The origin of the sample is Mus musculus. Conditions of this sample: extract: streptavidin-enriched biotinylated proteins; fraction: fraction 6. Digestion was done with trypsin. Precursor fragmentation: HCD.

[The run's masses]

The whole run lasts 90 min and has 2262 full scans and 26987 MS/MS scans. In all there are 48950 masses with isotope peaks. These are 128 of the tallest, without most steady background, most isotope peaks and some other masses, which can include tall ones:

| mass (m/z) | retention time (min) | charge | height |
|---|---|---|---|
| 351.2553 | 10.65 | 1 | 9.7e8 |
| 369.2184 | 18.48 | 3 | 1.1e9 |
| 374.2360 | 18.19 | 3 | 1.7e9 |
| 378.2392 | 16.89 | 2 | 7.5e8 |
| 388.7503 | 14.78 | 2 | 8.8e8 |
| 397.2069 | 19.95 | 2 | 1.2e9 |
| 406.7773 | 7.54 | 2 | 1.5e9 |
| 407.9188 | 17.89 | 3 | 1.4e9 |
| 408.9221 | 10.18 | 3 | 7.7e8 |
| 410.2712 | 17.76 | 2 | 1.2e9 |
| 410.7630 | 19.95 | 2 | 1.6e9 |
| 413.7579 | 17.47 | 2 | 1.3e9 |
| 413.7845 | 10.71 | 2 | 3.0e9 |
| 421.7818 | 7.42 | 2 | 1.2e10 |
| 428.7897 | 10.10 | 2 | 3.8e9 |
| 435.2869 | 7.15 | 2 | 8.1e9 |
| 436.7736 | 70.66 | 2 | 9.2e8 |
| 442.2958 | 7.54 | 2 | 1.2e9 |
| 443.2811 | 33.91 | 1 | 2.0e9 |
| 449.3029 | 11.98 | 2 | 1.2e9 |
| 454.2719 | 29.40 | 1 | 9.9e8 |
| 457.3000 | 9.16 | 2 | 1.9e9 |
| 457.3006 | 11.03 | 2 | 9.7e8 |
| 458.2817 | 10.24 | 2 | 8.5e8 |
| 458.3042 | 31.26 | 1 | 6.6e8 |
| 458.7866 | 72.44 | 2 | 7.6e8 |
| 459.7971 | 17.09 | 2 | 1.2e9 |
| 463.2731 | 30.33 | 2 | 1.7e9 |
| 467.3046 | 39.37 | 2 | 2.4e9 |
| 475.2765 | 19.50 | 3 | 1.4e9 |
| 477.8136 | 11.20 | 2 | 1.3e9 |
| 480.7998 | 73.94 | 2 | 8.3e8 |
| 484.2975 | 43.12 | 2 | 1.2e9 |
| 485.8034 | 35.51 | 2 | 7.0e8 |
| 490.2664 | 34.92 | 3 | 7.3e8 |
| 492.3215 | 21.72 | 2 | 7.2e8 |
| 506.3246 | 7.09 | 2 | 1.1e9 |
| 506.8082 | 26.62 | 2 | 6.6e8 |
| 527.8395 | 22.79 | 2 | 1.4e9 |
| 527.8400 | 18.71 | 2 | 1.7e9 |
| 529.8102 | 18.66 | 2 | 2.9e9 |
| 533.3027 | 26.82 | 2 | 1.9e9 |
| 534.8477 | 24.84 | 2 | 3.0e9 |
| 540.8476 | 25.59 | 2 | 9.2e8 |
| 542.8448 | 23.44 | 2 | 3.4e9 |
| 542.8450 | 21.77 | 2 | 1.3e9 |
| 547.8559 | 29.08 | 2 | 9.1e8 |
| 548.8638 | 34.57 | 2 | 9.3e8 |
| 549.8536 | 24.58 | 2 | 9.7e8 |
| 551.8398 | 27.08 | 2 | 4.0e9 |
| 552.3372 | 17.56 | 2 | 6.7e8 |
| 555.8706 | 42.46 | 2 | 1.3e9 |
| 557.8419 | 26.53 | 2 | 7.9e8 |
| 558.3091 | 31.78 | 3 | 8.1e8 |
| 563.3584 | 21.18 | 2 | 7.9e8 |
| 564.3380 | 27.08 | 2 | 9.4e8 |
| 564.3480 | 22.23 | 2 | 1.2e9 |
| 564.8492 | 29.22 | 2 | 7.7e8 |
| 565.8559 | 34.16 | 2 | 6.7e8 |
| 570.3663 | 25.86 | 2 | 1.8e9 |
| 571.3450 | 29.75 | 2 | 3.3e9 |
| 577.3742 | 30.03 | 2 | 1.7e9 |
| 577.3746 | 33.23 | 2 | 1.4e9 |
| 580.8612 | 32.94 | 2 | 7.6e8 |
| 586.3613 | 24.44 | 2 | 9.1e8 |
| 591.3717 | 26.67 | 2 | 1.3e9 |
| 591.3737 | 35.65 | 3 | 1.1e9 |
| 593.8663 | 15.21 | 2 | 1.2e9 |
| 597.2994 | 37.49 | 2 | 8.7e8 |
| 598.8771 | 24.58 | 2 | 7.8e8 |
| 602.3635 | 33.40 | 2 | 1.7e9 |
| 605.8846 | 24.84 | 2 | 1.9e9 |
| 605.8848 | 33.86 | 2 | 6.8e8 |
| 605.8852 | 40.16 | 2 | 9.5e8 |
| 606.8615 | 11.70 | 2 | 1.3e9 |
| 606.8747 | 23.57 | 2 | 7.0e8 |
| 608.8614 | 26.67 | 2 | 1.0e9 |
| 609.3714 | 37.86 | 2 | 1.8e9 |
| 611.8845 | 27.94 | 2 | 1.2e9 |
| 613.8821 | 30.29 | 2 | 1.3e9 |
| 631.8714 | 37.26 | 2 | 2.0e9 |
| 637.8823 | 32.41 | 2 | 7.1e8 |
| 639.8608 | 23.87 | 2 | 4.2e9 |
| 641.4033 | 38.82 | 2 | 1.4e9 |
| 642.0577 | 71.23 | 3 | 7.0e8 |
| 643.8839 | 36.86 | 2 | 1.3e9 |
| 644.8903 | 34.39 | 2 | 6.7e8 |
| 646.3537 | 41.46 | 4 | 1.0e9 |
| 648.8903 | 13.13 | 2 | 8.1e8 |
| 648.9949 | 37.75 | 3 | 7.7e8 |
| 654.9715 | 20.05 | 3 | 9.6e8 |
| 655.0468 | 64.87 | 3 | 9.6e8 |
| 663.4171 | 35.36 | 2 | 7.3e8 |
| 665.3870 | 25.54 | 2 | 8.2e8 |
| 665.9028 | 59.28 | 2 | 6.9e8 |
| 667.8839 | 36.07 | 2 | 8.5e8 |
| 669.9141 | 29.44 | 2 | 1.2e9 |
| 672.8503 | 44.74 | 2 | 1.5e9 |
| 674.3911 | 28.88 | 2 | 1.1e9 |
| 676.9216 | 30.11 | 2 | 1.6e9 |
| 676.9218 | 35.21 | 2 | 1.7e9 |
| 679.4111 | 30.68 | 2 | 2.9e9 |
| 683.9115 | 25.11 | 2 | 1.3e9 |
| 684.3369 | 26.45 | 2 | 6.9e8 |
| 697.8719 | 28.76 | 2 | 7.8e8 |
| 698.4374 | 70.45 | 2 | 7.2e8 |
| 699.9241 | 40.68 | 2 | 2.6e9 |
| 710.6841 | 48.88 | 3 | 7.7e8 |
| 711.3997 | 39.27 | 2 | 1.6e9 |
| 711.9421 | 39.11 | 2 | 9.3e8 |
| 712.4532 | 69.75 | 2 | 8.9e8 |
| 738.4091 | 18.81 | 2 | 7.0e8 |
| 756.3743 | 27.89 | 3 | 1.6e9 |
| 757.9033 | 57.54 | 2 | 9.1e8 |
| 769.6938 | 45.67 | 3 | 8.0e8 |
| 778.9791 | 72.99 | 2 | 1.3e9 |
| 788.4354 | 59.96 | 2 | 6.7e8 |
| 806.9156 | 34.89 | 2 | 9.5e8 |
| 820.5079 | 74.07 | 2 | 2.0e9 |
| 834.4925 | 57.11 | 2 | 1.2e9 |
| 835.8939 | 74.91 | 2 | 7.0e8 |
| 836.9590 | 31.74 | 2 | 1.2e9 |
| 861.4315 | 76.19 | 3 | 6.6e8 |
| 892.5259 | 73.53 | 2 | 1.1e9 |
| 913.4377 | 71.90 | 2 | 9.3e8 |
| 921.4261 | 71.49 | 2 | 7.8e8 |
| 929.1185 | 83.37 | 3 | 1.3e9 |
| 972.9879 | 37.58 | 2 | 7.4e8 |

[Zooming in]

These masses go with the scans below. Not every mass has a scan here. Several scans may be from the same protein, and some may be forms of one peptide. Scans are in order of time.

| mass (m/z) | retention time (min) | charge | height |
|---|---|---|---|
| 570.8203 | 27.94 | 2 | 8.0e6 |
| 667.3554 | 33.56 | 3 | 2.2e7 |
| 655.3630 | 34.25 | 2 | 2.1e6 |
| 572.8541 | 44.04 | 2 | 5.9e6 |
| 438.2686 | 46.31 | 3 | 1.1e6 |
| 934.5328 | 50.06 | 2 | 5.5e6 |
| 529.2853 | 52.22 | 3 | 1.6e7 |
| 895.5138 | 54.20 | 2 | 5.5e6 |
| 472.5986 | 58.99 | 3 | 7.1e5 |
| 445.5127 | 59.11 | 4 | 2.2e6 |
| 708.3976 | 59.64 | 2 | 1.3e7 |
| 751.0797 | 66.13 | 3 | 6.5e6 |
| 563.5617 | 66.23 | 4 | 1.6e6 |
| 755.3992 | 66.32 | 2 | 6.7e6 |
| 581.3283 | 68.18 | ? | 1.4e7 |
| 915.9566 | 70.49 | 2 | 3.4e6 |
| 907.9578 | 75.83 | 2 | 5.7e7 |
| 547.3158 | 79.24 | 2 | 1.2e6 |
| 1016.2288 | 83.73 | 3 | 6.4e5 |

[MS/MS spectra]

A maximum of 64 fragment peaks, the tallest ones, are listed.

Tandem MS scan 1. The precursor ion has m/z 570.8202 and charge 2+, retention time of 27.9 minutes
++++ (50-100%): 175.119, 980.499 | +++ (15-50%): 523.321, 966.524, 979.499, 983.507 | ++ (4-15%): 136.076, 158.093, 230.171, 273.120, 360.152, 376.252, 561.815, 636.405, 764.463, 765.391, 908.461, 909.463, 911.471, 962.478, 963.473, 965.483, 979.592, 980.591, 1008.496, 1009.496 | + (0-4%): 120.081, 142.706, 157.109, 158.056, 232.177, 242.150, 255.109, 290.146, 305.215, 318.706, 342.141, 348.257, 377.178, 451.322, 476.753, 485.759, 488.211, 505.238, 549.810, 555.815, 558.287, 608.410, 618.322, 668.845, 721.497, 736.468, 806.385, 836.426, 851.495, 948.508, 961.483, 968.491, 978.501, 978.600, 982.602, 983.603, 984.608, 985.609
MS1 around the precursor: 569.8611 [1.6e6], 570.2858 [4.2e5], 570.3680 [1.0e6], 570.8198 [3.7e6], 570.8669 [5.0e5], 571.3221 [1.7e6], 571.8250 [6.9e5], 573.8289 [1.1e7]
Peak annotations: 120.081 (imm. F), 157.109 (y1-H2O), 158.093 (y1-NH3), 175.119 (y1), 273.120 (y2-NH3), 290.146 (y2), 305.215 (intact tag), 348.257 (a1), 360.152 (y3-NH3), 376.252 (b1), 377.178 (y3), 488.211 (y4-NH3), 505.238 (y4), 523.321 (b2), 561.815 (parent-H2O++), 608.410 (a3), 618.322 (y5), 636.405 (b3), 736.468 (a4), 764.463 (b4), 765.391 (y6), 851.495 (b5), 948.508 (b6-H2O), 966.524 (b6)
Sequence: [TMTpro]-AFLQSDR - confident
Source protein: Glutathione S-transferase Mu 5 (Gstm5, P48774)

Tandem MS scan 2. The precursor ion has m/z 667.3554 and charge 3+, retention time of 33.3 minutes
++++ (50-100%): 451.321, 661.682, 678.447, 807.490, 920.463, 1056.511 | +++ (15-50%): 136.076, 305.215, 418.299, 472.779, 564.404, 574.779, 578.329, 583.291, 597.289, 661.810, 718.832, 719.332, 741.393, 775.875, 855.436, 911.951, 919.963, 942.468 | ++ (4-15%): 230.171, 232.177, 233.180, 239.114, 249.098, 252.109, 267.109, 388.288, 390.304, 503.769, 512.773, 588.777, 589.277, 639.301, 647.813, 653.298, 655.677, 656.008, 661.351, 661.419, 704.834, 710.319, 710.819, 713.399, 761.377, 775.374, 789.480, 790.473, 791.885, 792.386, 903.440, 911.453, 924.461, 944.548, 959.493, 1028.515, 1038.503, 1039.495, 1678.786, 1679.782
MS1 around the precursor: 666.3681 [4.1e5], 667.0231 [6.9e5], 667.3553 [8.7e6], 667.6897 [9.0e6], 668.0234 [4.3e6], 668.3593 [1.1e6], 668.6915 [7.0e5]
Peak annotations: 136.076 (imm. Y), 239.114 (internal HE-CO), 249.098 (internal HE-H2O), 252.109 (internal NH), 267.109 (internal HE), 305.215 (intact tag), 390.304 (a1), 418.299 (b1), 451.321 (y1), 472.779 (y5++), 564.404 (y2), 578.329 (b2), 588.777 (b7-NH3++), 589.277 (b7-NH3++ iso1), 597.289 (b7++), 653.298 (b8-NH3++), 661.351 (parent-H2O+++), 661.419 (y3-NH3), 661.682 (parent-NH3+++), 661.810 (b8++), 678.447 (y3), 710.319 (b9-NH3++), 710.819 (b9-NH3++ iso1), 713.399 (a3), 718.832 (b9++), 719.332 (b9++ iso1), 741.393 (b3), 775.374 (b10++), 775.875 (b10++ iso1), 789.480 (y4-H2O), 791.885 (y10++), 792.386 (y10++ iso1), 807.490 (y4), 855.436 (b4), 924.461 (b5-H2O), 942.468 (b5), 944.548 (y5), 1028.515 (a6), 1038.503 (b6-H2O), 1056.511 (b6)
Sequence: [TMTpro]-LC[Carbamidomethyl]YNSNHENLK[TMTpro] - confident
Source protein: Glutathione S-transferase Mu 5 (Gstm5, P48774)

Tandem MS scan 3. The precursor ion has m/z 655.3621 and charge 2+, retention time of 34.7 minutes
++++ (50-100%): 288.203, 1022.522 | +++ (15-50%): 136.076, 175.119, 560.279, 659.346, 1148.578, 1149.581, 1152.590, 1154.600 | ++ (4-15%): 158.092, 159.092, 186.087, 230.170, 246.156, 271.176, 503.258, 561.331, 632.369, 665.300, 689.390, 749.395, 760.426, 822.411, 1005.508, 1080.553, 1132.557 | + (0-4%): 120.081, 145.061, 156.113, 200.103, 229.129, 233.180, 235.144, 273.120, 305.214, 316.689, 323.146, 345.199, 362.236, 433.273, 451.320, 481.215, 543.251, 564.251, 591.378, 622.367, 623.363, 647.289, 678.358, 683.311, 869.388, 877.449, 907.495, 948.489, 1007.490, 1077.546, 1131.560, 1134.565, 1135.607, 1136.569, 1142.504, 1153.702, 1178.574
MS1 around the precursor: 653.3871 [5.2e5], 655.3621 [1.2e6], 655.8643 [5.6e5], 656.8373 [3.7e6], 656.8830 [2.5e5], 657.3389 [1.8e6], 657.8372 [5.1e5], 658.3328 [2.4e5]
Peak annotations: 120.081 (imm. F), 158.092 (y1-NH3), 175.119 (y1), 200.103 (internal AQ), 271.176 (y2-NH3), 288.203 (y2), 305.214 (intact tag), 362.236 (b1), 433.273 (b2), 561.331 (b3), 632.369 (b4), 678.358 (y6), 689.390 (b5), 749.395 (y7), 760.426 (b6), 877.449 (y8), 907.495 (b7), 948.489 (y9), 1022.522 (b8), 1135.607 (b9)
Sequence: [TMTpro]-GAQAGAFDLR - confident
Source protein: Delta-aminolevulinic acid dehydratase (Alad, P10518)

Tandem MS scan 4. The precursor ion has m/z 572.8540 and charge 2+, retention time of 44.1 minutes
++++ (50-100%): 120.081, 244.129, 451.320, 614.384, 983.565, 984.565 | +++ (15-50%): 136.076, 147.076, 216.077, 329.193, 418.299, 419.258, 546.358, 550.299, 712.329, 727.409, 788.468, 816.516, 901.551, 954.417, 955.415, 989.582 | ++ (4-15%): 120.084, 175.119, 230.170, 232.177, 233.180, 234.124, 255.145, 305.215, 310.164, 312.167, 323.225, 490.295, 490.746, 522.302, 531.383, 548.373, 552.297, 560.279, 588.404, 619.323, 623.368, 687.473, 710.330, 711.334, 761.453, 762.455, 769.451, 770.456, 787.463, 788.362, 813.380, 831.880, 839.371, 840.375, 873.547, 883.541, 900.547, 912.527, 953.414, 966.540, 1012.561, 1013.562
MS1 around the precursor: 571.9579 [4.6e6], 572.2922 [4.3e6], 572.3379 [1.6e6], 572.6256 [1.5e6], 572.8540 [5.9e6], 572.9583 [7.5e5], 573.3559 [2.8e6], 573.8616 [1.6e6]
Peak annotations: 175.119 (y1), 255.145 (y2-NH3), 305.215 (intact tag), 312.167 (y3-NH3), 329.193 (y3), 418.299 (b1), 531.383 (b2), 588.404 (b3), 687.473 (b4), 727.409 (y7), 816.516 (b5)
Sequence: [TMTpro]-ILGVEGPR - probable
Source protein: NLR family member X1 (Nlrx1, Q3TL44)

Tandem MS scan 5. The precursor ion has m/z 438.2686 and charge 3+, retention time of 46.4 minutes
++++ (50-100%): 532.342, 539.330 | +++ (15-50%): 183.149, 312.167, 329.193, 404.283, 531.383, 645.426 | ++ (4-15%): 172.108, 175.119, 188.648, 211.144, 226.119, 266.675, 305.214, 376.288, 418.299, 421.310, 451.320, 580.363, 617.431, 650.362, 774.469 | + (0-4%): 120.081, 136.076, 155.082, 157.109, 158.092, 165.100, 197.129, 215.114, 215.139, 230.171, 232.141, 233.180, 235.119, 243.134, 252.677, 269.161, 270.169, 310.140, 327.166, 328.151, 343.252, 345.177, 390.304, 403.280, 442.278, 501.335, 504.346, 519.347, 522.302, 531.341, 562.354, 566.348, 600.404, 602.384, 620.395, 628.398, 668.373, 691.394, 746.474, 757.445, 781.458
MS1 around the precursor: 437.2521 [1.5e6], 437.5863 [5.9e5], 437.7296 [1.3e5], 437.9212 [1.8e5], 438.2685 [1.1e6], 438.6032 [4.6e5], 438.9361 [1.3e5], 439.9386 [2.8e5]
Peak annotations: 155.082 (internal PG), 157.109 (y1-H2O), 158.092 (y1-NH3), 165.100 (y3++), 175.119 (y1), 183.149 (internal PI-CO), 211.144 (internal PI), 215.114 (y2-NH3), 215.139 (internal LE-CO), 232.141 (y2), 243.134 (internal LE), 270.169 (y5++), 305.214 (intact tag), 312.167 (y3-NH3), 329.193 (y3), 376.288 (a1), 404.283 (b1), 442.278 (y4), 504.346 (a2), 522.302 (y5-NH3), 532.342 (b2), 539.330 (y5), 617.431 (a3), 628.398 (b3-NH3), 645.426 (b3), 650.362 (y6-H2O), 668.373 (y6), 746.474 (a4), 757.445 (b4-NH3), 774.469 (b4), 781.458 (y7)
Sequence: [TMTpro]-VQLEPIPGR - confident
Source protein: Deoxyguanosine kinase, mitochondrial (Dguok, Q9QX60)

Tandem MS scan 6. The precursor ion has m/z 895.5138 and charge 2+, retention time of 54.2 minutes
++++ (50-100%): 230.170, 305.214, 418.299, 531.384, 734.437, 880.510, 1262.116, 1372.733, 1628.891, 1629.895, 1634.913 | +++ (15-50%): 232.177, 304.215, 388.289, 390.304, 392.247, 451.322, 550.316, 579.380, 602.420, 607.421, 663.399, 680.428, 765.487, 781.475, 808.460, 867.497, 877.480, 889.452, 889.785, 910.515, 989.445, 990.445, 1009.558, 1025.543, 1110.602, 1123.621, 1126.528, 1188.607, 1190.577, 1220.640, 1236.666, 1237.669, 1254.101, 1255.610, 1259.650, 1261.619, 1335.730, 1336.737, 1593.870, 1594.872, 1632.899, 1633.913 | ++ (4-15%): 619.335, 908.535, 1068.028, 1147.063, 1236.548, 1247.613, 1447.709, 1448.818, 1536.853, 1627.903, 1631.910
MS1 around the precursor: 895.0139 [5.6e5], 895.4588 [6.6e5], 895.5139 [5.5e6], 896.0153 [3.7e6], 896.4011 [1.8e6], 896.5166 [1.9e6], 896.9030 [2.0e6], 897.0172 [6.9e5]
Peak annotations: 305.214 (intact tag), 390.304 (a1), 418.299 (b1), 451.322 (y1), 531.384 (b2), 579.380 (y2), 602.420 (b3), 663.399 (y3-NH3), 680.428 (y3), 765.487 (b4), 781.475 (y4), 880.510 (b5), 910.515 (y5), 1009.558 (b6), 1025.543 (y6), 1110.602 (b7), 1188.607 (y7), 1259.650 (y8), 1372.733 (y9)
Sequence: [TMTpro]-ILAYDETTQK[TMTpro] - confident
Source protein: Inactive dipeptidyl peptidase 10 (Dpp10, Q6NXK7)

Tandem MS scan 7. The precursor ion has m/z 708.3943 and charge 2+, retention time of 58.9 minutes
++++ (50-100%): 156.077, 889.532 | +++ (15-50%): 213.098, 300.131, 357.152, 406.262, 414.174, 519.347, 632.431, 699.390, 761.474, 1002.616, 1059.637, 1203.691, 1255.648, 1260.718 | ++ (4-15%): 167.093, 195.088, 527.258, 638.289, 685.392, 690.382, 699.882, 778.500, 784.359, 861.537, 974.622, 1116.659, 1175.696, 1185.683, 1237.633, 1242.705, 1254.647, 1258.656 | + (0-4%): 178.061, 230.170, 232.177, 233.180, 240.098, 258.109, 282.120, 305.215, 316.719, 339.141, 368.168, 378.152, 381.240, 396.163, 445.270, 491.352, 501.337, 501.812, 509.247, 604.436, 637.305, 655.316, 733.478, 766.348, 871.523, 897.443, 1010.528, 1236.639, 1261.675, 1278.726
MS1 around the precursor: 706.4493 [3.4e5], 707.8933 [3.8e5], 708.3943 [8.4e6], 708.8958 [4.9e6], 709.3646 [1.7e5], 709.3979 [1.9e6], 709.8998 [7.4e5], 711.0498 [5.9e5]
Peak annotations: 156.077 (y1), 195.088 (y2-H2O), 213.098 (y2), 240.098 (internal EQ-H2O), 258.109 (internal EQ), 282.120 (y3-H2O), 300.131 (y3), 305.215 (intact tag), 339.141 (y4-H2O), 357.152 (y4), 396.163 (y5-H2O), 406.262 (b1), 414.174 (y5), 491.352 (a2), 501.337 (b2-H2O), 509.247 (y6-H2O), 519.347 (b2), 527.258 (y6), 604.436 (a3), 632.431 (b3), 637.305 (y7-H2O), 638.289 (y7-NH3), 655.316 (y7), 699.390 (parent-H2O++), 699.882 (parent-NH3++), 733.478 (a4), 761.474 (b4), 766.348 (y8-H2O), 784.359 (y8), 861.537 (a5), 871.523 (b5-H2O), 889.532 (b5), 897.443 (y9), 974.622 (a6), 1002.616 (b6), 1010.528 (y10), 1059.637 (b7), 1116.659 (b8), 1175.696 (a9), 1185.683 (b9-H2O), 1203.691 (b9), 1242.705 (b10-H2O), 1260.718 (b10)
Sequence: [TMTpro]-TLLEQLGGSGH - confident
Source protein: NLR family member X1 (Nlrx1, Q3TL44)

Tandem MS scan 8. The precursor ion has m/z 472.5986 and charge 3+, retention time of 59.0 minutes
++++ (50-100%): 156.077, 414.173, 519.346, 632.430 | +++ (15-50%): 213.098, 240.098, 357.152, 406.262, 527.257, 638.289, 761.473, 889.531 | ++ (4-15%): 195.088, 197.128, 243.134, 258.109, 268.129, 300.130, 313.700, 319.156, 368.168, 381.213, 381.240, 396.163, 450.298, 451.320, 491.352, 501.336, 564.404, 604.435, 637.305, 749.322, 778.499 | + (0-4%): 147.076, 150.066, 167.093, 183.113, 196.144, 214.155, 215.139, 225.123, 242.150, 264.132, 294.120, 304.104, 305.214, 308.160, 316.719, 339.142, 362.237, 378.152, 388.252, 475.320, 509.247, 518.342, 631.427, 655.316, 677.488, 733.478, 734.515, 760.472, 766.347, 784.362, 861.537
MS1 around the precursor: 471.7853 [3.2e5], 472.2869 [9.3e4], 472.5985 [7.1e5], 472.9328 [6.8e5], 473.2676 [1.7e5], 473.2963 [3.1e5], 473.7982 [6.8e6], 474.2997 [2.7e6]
Same neutral mass as scan 7, at another charge and at about the same time. The peaks in common include scan 7's y1, y2, y3, y4, y5, y6, y7 and y8.
Peak annotations: 156.077 (y1), 195.088 (y2-H2O), 213.098 (y2), 214.155 (internal QL-CO), 215.139 (internal LE-CO), 225.123 (internal LE-H2O), 240.098 (internal EQ-H2O), 242.150 (internal QL), 243.134 (internal LE), 258.109 (internal EQ), 264.132 (y6++), 300.130 (y3), 305.214 (intact tag), 319.156 (y7-H2O++), 339.142 (y4-H2O), 357.152 (y4), 396.163 (y5-H2O), 406.262 (b1), 414.173 (y5), 491.352 (a2), 501.336 (b2-H2O), 509.247 (y6-H2O), 519.346 (b2), 527.257 (y6), 604.435 (a3), 632.430 (b3), 637.305 (y7-H2O), 638.289 (y7-NH3), 655.316 (y7), 733.478 (a4), 761.473 (b4), 766.347 (y8-H2O), 784.362 (y8), 861.537 (a5), 889.531 (b5)
Sequence: [TMTpro]-TLLEQLGGSGH - confident
Source protein: NLR family member X1 (Nlrx1, Q3TL44)

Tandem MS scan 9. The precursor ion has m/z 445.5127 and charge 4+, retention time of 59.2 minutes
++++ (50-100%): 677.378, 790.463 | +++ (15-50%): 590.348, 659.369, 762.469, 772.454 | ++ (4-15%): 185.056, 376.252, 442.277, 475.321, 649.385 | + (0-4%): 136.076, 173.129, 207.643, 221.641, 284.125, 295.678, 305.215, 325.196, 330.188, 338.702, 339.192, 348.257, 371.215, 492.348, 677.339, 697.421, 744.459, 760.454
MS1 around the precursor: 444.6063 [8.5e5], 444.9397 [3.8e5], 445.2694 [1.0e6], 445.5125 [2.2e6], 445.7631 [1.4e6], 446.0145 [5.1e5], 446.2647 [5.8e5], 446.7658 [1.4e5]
Peak annotations: no assignments
Sequence: unassigned

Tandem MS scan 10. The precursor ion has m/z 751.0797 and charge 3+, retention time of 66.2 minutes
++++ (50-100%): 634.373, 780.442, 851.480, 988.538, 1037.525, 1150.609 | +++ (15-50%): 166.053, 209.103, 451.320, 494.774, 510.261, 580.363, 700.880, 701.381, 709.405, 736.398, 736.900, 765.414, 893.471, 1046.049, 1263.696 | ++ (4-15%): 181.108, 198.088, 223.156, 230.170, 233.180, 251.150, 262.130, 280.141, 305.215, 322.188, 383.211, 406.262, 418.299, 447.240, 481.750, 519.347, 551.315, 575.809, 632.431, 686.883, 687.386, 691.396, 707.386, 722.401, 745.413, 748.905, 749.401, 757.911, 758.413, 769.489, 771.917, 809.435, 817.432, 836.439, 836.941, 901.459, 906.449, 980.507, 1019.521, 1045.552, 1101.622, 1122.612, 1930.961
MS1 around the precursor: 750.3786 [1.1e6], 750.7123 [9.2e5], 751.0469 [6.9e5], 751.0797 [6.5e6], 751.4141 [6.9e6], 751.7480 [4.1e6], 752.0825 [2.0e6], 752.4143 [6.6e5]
Peak annotations: 181.108 (internal HA-CO), 209.103 (internal HA), 223.156 (internal IH-CO), 251.150 (internal IH), 280.141 (internal HAA), 305.215 (intact tag), 322.188 (internal IHA), 406.262 (b1), 451.320 (y1), 494.774 (y6++), 519.347 (b2), 551.315 (y7++), 580.363 (y2), 634.373 (b3), 691.396 (y3-H2O), 700.880 (b10++), 701.381 (b10++ iso1), 709.405 (y3), 736.398 (b11++), 736.900 (b11++ iso1), 765.414 (b4), 771.917 (b12++), 780.442 (y4), 809.435 (y12++), 836.439 (b13++), 836.941 (b13++ iso1), 851.480 (y5), 893.471 (b5), 980.507 (b6), 988.538 (y6), 1019.521 (b7-H2O), 1037.525 (b7), 1101.622 (y7), 1122.612 (a8), 1150.609 (b8), 1263.696 (b9)
Sequence: [TMTpro]-TLDMQSGIIHAAEEK[TMTpro] - confident
Source protein: 26S proteasome non-ATPase regulatory subunit 11 (Psmd11, Q8BG32)

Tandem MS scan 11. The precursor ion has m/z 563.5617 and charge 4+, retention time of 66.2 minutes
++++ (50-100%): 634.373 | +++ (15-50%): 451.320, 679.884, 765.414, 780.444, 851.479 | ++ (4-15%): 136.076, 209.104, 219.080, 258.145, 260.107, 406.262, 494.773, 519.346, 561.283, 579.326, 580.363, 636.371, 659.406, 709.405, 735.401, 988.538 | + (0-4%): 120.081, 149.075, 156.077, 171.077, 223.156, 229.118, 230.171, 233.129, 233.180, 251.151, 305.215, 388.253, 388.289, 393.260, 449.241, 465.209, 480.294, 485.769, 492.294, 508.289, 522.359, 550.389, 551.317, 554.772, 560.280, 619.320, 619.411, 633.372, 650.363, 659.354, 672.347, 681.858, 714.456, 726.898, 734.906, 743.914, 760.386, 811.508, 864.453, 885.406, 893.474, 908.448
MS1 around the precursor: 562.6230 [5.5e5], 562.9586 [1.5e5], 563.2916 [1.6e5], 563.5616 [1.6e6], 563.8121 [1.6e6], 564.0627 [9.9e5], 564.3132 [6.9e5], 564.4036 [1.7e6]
Same neutral mass as scan 10, at another charge and at about the same time. The peaks in common include scan 10's y1, y2, y3, y4, y5, y6, y6++ and y7++.
Peak annotations: 209.104 (internal HA), 223.156 (internal IH-CO), 229.118 (internal LD), 251.151 (internal IH), 258.145 (internal SGI), 260.107 (internal MQ), 305.215 (intact tag), 406.262 (b1), 451.320 (y1), 485.769 (y6-H2O++), 494.773 (y6++), 519.346 (b2), 551.317 (y7++), 580.363 (y2), 634.373 (b3), 636.371 (y9++), 679.884 (y10++), 709.405 (y3), 734.906 (y11-H2O++), 735.401 (y11-NH3++), 743.914 (y11++), 765.414 (b4), 780.444 (y4), 851.479 (y5), 893.474 (b5), 988.538 (y6)
Sequence: [TMTpro]-TLDMQSGIIHAAEEK[TMTpro] - confident
Source protein: 26S proteasome non-ATPase regulatory subunit 11 (Psmd11, Q8BG32)

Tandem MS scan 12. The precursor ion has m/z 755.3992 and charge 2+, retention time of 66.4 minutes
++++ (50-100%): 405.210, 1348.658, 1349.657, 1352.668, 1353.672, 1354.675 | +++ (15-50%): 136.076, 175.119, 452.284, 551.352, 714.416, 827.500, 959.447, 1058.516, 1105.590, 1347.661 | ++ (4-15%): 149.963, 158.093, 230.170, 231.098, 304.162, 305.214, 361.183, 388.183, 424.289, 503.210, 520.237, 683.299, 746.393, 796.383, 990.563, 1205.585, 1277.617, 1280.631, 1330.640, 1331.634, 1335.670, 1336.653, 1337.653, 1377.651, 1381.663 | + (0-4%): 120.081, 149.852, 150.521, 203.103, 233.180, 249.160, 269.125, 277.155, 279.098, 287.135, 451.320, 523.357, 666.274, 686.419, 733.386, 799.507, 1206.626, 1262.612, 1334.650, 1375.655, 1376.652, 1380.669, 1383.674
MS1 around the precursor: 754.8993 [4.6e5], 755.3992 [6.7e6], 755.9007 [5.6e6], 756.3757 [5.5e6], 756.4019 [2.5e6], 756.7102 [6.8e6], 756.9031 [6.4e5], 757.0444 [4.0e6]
Peak annotations: 120.081 (imm. F), 136.076 (imm. Y), 158.093 (y1-NH3), 175.119 (y1), 203.103 (internal TE-CO), 231.098 (internal TE), 249.160 (internal YL-CO), 277.155 (internal YL), 279.098 (internal YD), 287.135 (y2-NH3), 304.162 (y2), 305.214 (intact tag), 388.183 (y3-NH3), 405.210 (y3), 424.289 (a1), 452.284 (b1), 503.210 (y4-NH3), 520.237 (y4), 523.357 (a2), 551.352 (b2), 666.274 (y5-NH3), 683.299 (y5), 686.419 (a3), 714.416 (b3), 746.393 (parent-H2O++), 796.383 (y6), 799.507 (a4), 827.500 (b4), 959.447 (y7), 990.563 (b5), 1058.516 (y8), 1105.590 (b6), 1206.626 (b7), 1335.670 (b8)
Sequence: [TMTpro]-FVYLYDTER - confident
Source protein: Glutamate receptor 3 (Gria3, Q9Z2W9)

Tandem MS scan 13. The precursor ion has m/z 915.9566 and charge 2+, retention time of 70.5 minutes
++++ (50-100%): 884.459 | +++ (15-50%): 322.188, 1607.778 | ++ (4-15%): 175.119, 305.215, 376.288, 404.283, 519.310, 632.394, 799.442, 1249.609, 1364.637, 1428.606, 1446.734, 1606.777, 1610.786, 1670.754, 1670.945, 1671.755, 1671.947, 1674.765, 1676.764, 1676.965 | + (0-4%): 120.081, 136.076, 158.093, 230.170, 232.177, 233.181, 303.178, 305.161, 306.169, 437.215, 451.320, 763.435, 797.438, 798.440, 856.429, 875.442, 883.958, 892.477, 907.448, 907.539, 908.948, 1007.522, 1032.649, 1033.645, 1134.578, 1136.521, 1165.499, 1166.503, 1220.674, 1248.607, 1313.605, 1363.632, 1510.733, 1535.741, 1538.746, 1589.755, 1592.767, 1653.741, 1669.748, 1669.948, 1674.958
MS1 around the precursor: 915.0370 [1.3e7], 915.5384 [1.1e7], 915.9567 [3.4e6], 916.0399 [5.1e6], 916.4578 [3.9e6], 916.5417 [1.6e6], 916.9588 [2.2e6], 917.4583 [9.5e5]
Peak annotations: 120.081 (imm. F), 158.093 (y1-NH3), 175.119 (y1), 305.161 (y2-NH3), 305.215 (intact tag), 322.188 (y2), 376.288 (a1), 404.283 (b1), 437.215 (y3), 519.310 (b2), 632.394 (b3), 763.435 (b4), 875.442 (y7-CH4SO), 883.958 (parent-CH4SO++), 892.477 (b5), 907.448 (parent-NH3++), 1134.578 (b7), 1248.607 (y10-CH4SO), 1363.632 (y11-CH4SO)
Sequence: [TMTpro]-VDIMENQIM[Oxidation]DFR - confident
Source protein: Glutathione S-transferase Mu 5 (Gstm5, P48774)

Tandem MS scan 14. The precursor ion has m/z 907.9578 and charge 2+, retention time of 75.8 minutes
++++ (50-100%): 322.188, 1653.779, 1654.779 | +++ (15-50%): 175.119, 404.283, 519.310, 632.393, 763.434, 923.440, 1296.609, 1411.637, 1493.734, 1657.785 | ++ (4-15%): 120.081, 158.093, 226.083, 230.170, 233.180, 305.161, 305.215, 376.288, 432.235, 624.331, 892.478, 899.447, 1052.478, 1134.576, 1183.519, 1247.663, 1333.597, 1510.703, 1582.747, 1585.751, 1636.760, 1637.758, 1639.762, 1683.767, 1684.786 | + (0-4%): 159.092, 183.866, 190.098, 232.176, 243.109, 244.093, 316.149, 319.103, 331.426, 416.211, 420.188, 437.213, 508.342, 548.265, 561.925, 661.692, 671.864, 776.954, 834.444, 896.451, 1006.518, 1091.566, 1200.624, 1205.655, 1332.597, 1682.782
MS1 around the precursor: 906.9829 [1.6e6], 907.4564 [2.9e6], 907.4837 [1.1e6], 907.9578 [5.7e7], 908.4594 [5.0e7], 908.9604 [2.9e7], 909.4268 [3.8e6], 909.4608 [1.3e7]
Compared with scan 13, this peptide measures about 16.00 Da lighter. Recurring here: that scan's b2, b3, b4, b5, b7, y1, y2 and y3.
Peak annotations: 120.081 (imm. F), 158.093 (y1-NH3), 175.119 (y1), 226.083 (internal EN-H2O), 243.109 (internal NQ), 244.093 (internal EN), 305.161 (y2-NH3), 305.215 (intact tag), 322.188 (y2), 376.288 (a1), 404.283 (b1), 420.188 (y3-NH3), 437.213 (y3), 519.310 (b2), 632.393 (b3), 763.434 (b4), 892.478 (b5), 899.447 (parent-NH3++), 923.440 (y7), 1006.518 (b6), 1052.478 (y8), 1134.576 (b7), 1183.519 (y9), 1247.663 (b8), 1296.609 (y10), 1411.637 (y11), 1493.734 (b10)
Sequence: [TMTpro]-VDIMENQIMDFR - confident
Source protein: Glutathione S-transferase Mu 5 (Gstm5, P48774)

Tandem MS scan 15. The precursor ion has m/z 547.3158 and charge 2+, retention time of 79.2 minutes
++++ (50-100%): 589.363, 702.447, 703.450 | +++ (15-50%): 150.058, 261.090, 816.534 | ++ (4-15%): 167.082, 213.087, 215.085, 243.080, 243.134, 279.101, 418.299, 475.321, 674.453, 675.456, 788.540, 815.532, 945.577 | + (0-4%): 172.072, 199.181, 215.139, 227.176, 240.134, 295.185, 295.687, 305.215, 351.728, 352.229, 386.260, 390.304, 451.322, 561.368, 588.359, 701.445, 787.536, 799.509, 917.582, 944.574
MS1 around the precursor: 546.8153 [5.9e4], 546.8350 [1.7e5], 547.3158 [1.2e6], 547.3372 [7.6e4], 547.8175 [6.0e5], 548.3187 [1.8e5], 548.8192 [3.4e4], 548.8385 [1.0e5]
Peak annotations: 150.058 (y1), 172.072 (internal GN), 199.181 (internal LL-CO), 215.139 (internal LE-CO), 227.176 (internal LL), 243.134 (internal LE), 261.090 (y2-H2O), 279.101 (y2), 305.215 (intact tag), 390.304 (a1), 418.299 (b1), 475.321 (b2), 561.368 (a3), 589.363 (b3), 674.453 (a4), 702.447 (b4), 787.536 (a5), 815.532 (b5), 944.574 (b6)
Sequence: [TMTpro]-LGNLLEM - confident
Source protein: Deoxyguanosine kinase, mitochondrial (Dguok, Q9QX60)

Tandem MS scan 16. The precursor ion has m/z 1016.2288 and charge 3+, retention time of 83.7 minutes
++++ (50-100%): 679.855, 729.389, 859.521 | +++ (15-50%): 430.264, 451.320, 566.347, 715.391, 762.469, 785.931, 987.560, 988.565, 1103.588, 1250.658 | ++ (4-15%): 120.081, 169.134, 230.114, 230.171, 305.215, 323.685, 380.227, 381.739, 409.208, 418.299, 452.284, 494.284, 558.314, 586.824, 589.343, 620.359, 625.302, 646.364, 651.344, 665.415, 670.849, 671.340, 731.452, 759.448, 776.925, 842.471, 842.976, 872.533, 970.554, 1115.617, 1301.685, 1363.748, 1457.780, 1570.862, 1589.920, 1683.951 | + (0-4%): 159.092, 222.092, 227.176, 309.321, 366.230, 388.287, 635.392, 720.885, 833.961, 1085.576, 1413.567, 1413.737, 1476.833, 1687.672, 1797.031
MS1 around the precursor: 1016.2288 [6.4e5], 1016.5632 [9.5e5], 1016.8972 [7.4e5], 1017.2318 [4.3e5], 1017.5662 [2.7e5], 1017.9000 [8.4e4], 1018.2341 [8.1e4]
Peak annotations: 120.081 (imm. F), 227.176 (internal IL), 305.215 (intact tag), 323.685 (b3++), 380.227 (b4++), 381.739 (y4++), 409.208 (internal PPVD), 430.264 (y5++), 451.320 (y1), 452.284 (b1), 494.284 (b6++), 558.314 (b7++), 566.347 (y2), 586.824 (b8++), 589.343 (b2), 646.364 (b3), 651.344 (b9++), 665.415 (y3), 670.849 (b10-H2O++), 671.340 (b10-NH3++), 679.855 (b10++), 729.389 (b11++), 731.452 (a4), 759.448 (b4), 762.469 (y4), 776.925 (b12-H2O++), 785.931 (b12++), 833.961 (b13-NH3++), 842.471 (b13++), 842.976 (b13++ iso1), 859.521 (y5), 872.533 (b5), 970.554 (y6-H2O), 987.560 (b6), 988.565 (y6), 1085.576 (y7-H2O), 1103.588 (y7), 1115.617 (b7), 1250.658 (y8), 1301.685 (b9), 1363.748 (y9), 1457.780 (b11), 1476.833 (y10), 1570.862 (b12), 1589.920 (y11), 1683.951 (b13), 1797.031 (b14)
Sequence: [TMTpro]-FHGILDQGEGVLIIFDEPPVDK[TMTpro] - confident
Source protein: 26S proteasome non-ATPase regulatory subunit 11 (Psmd11, Q8BG32)

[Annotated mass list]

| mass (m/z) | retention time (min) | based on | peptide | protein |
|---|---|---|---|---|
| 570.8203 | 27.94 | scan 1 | [TMTpro]-AFLQSDR | Gstm5 |
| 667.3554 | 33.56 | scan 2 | [TMTpro]-LC[Carbamidomethyl]YNSNHENLK[TMTpro] | Gstm5 |
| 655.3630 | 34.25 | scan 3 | [TMTpro]-GAQAGAFDLR | Alad |
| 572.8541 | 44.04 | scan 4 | [TMTpro]-ILGVEGPR | Nlrx1 |
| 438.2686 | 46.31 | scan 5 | [TMTpro]-VQLEPIPGR | Dguok |
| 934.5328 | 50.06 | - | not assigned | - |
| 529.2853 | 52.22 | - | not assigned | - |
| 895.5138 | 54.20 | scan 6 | [TMTpro]-ILAYDETTQK[TMTpro] | Dpp10 |
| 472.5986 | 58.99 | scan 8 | [TMTpro]-TLLEQLGGSGH | Nlrx1 |
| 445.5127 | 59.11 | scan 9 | not assigned | - |
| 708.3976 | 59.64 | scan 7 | [TMTpro]-TLLEQLGGSGH | Nlrx1 |
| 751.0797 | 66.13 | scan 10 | [TMTpro]-TLDMQSGIIHAAEEK[TMTpro] | Psmd11 |
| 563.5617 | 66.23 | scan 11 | [TMTpro]-TLDMQSGIIHAAEEK[TMTpro] | Psmd11 |
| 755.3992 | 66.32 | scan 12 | [TMTpro]-FVYLYDTER | Gria3 |
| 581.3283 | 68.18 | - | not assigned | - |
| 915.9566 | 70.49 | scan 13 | [TMTpro]-VDIMENQIM[Oxidation]DFR | Gstm5 |
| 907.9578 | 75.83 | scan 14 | [TMTpro]-VDIMENQIMDFR | Gstm5 |
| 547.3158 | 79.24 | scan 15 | [TMTpro]-LGNLLEM | Dguok |
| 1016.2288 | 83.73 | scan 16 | [TMTpro]-FHGILDQGEGVLIIFDEPPVDK[TMTpro] | Psmd11 |

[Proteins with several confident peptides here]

- Scans 1, 2, 13 and 14: 3 peptides of Glutathione S-transferase Mu 5 (Gstm5, P48774). These scans cover residues 100-111, 117-127 and 199-205 of its 224 residues.
- Scans 4, 7 and 8: 2 peptides of NLR family member X1 (Nlrx1, Q3TL44). These scans cover residues 601-608 and 965-975 of its 975 residues.
- Scans 5 and 15: 2 peptides of Deoxyguanosine kinase, mitochondrial (Dguok, Q9QX60). These scans cover residues 92-98 and 121-129 of its 277 residues.
- Scans 10, 11 and 16: 2 peptides of 26S proteasome non-ATPase regulatory subunit 11 (Psmd11, Q8BG32). These scans cover residues 209-223 and 374-395 of its 422 residues.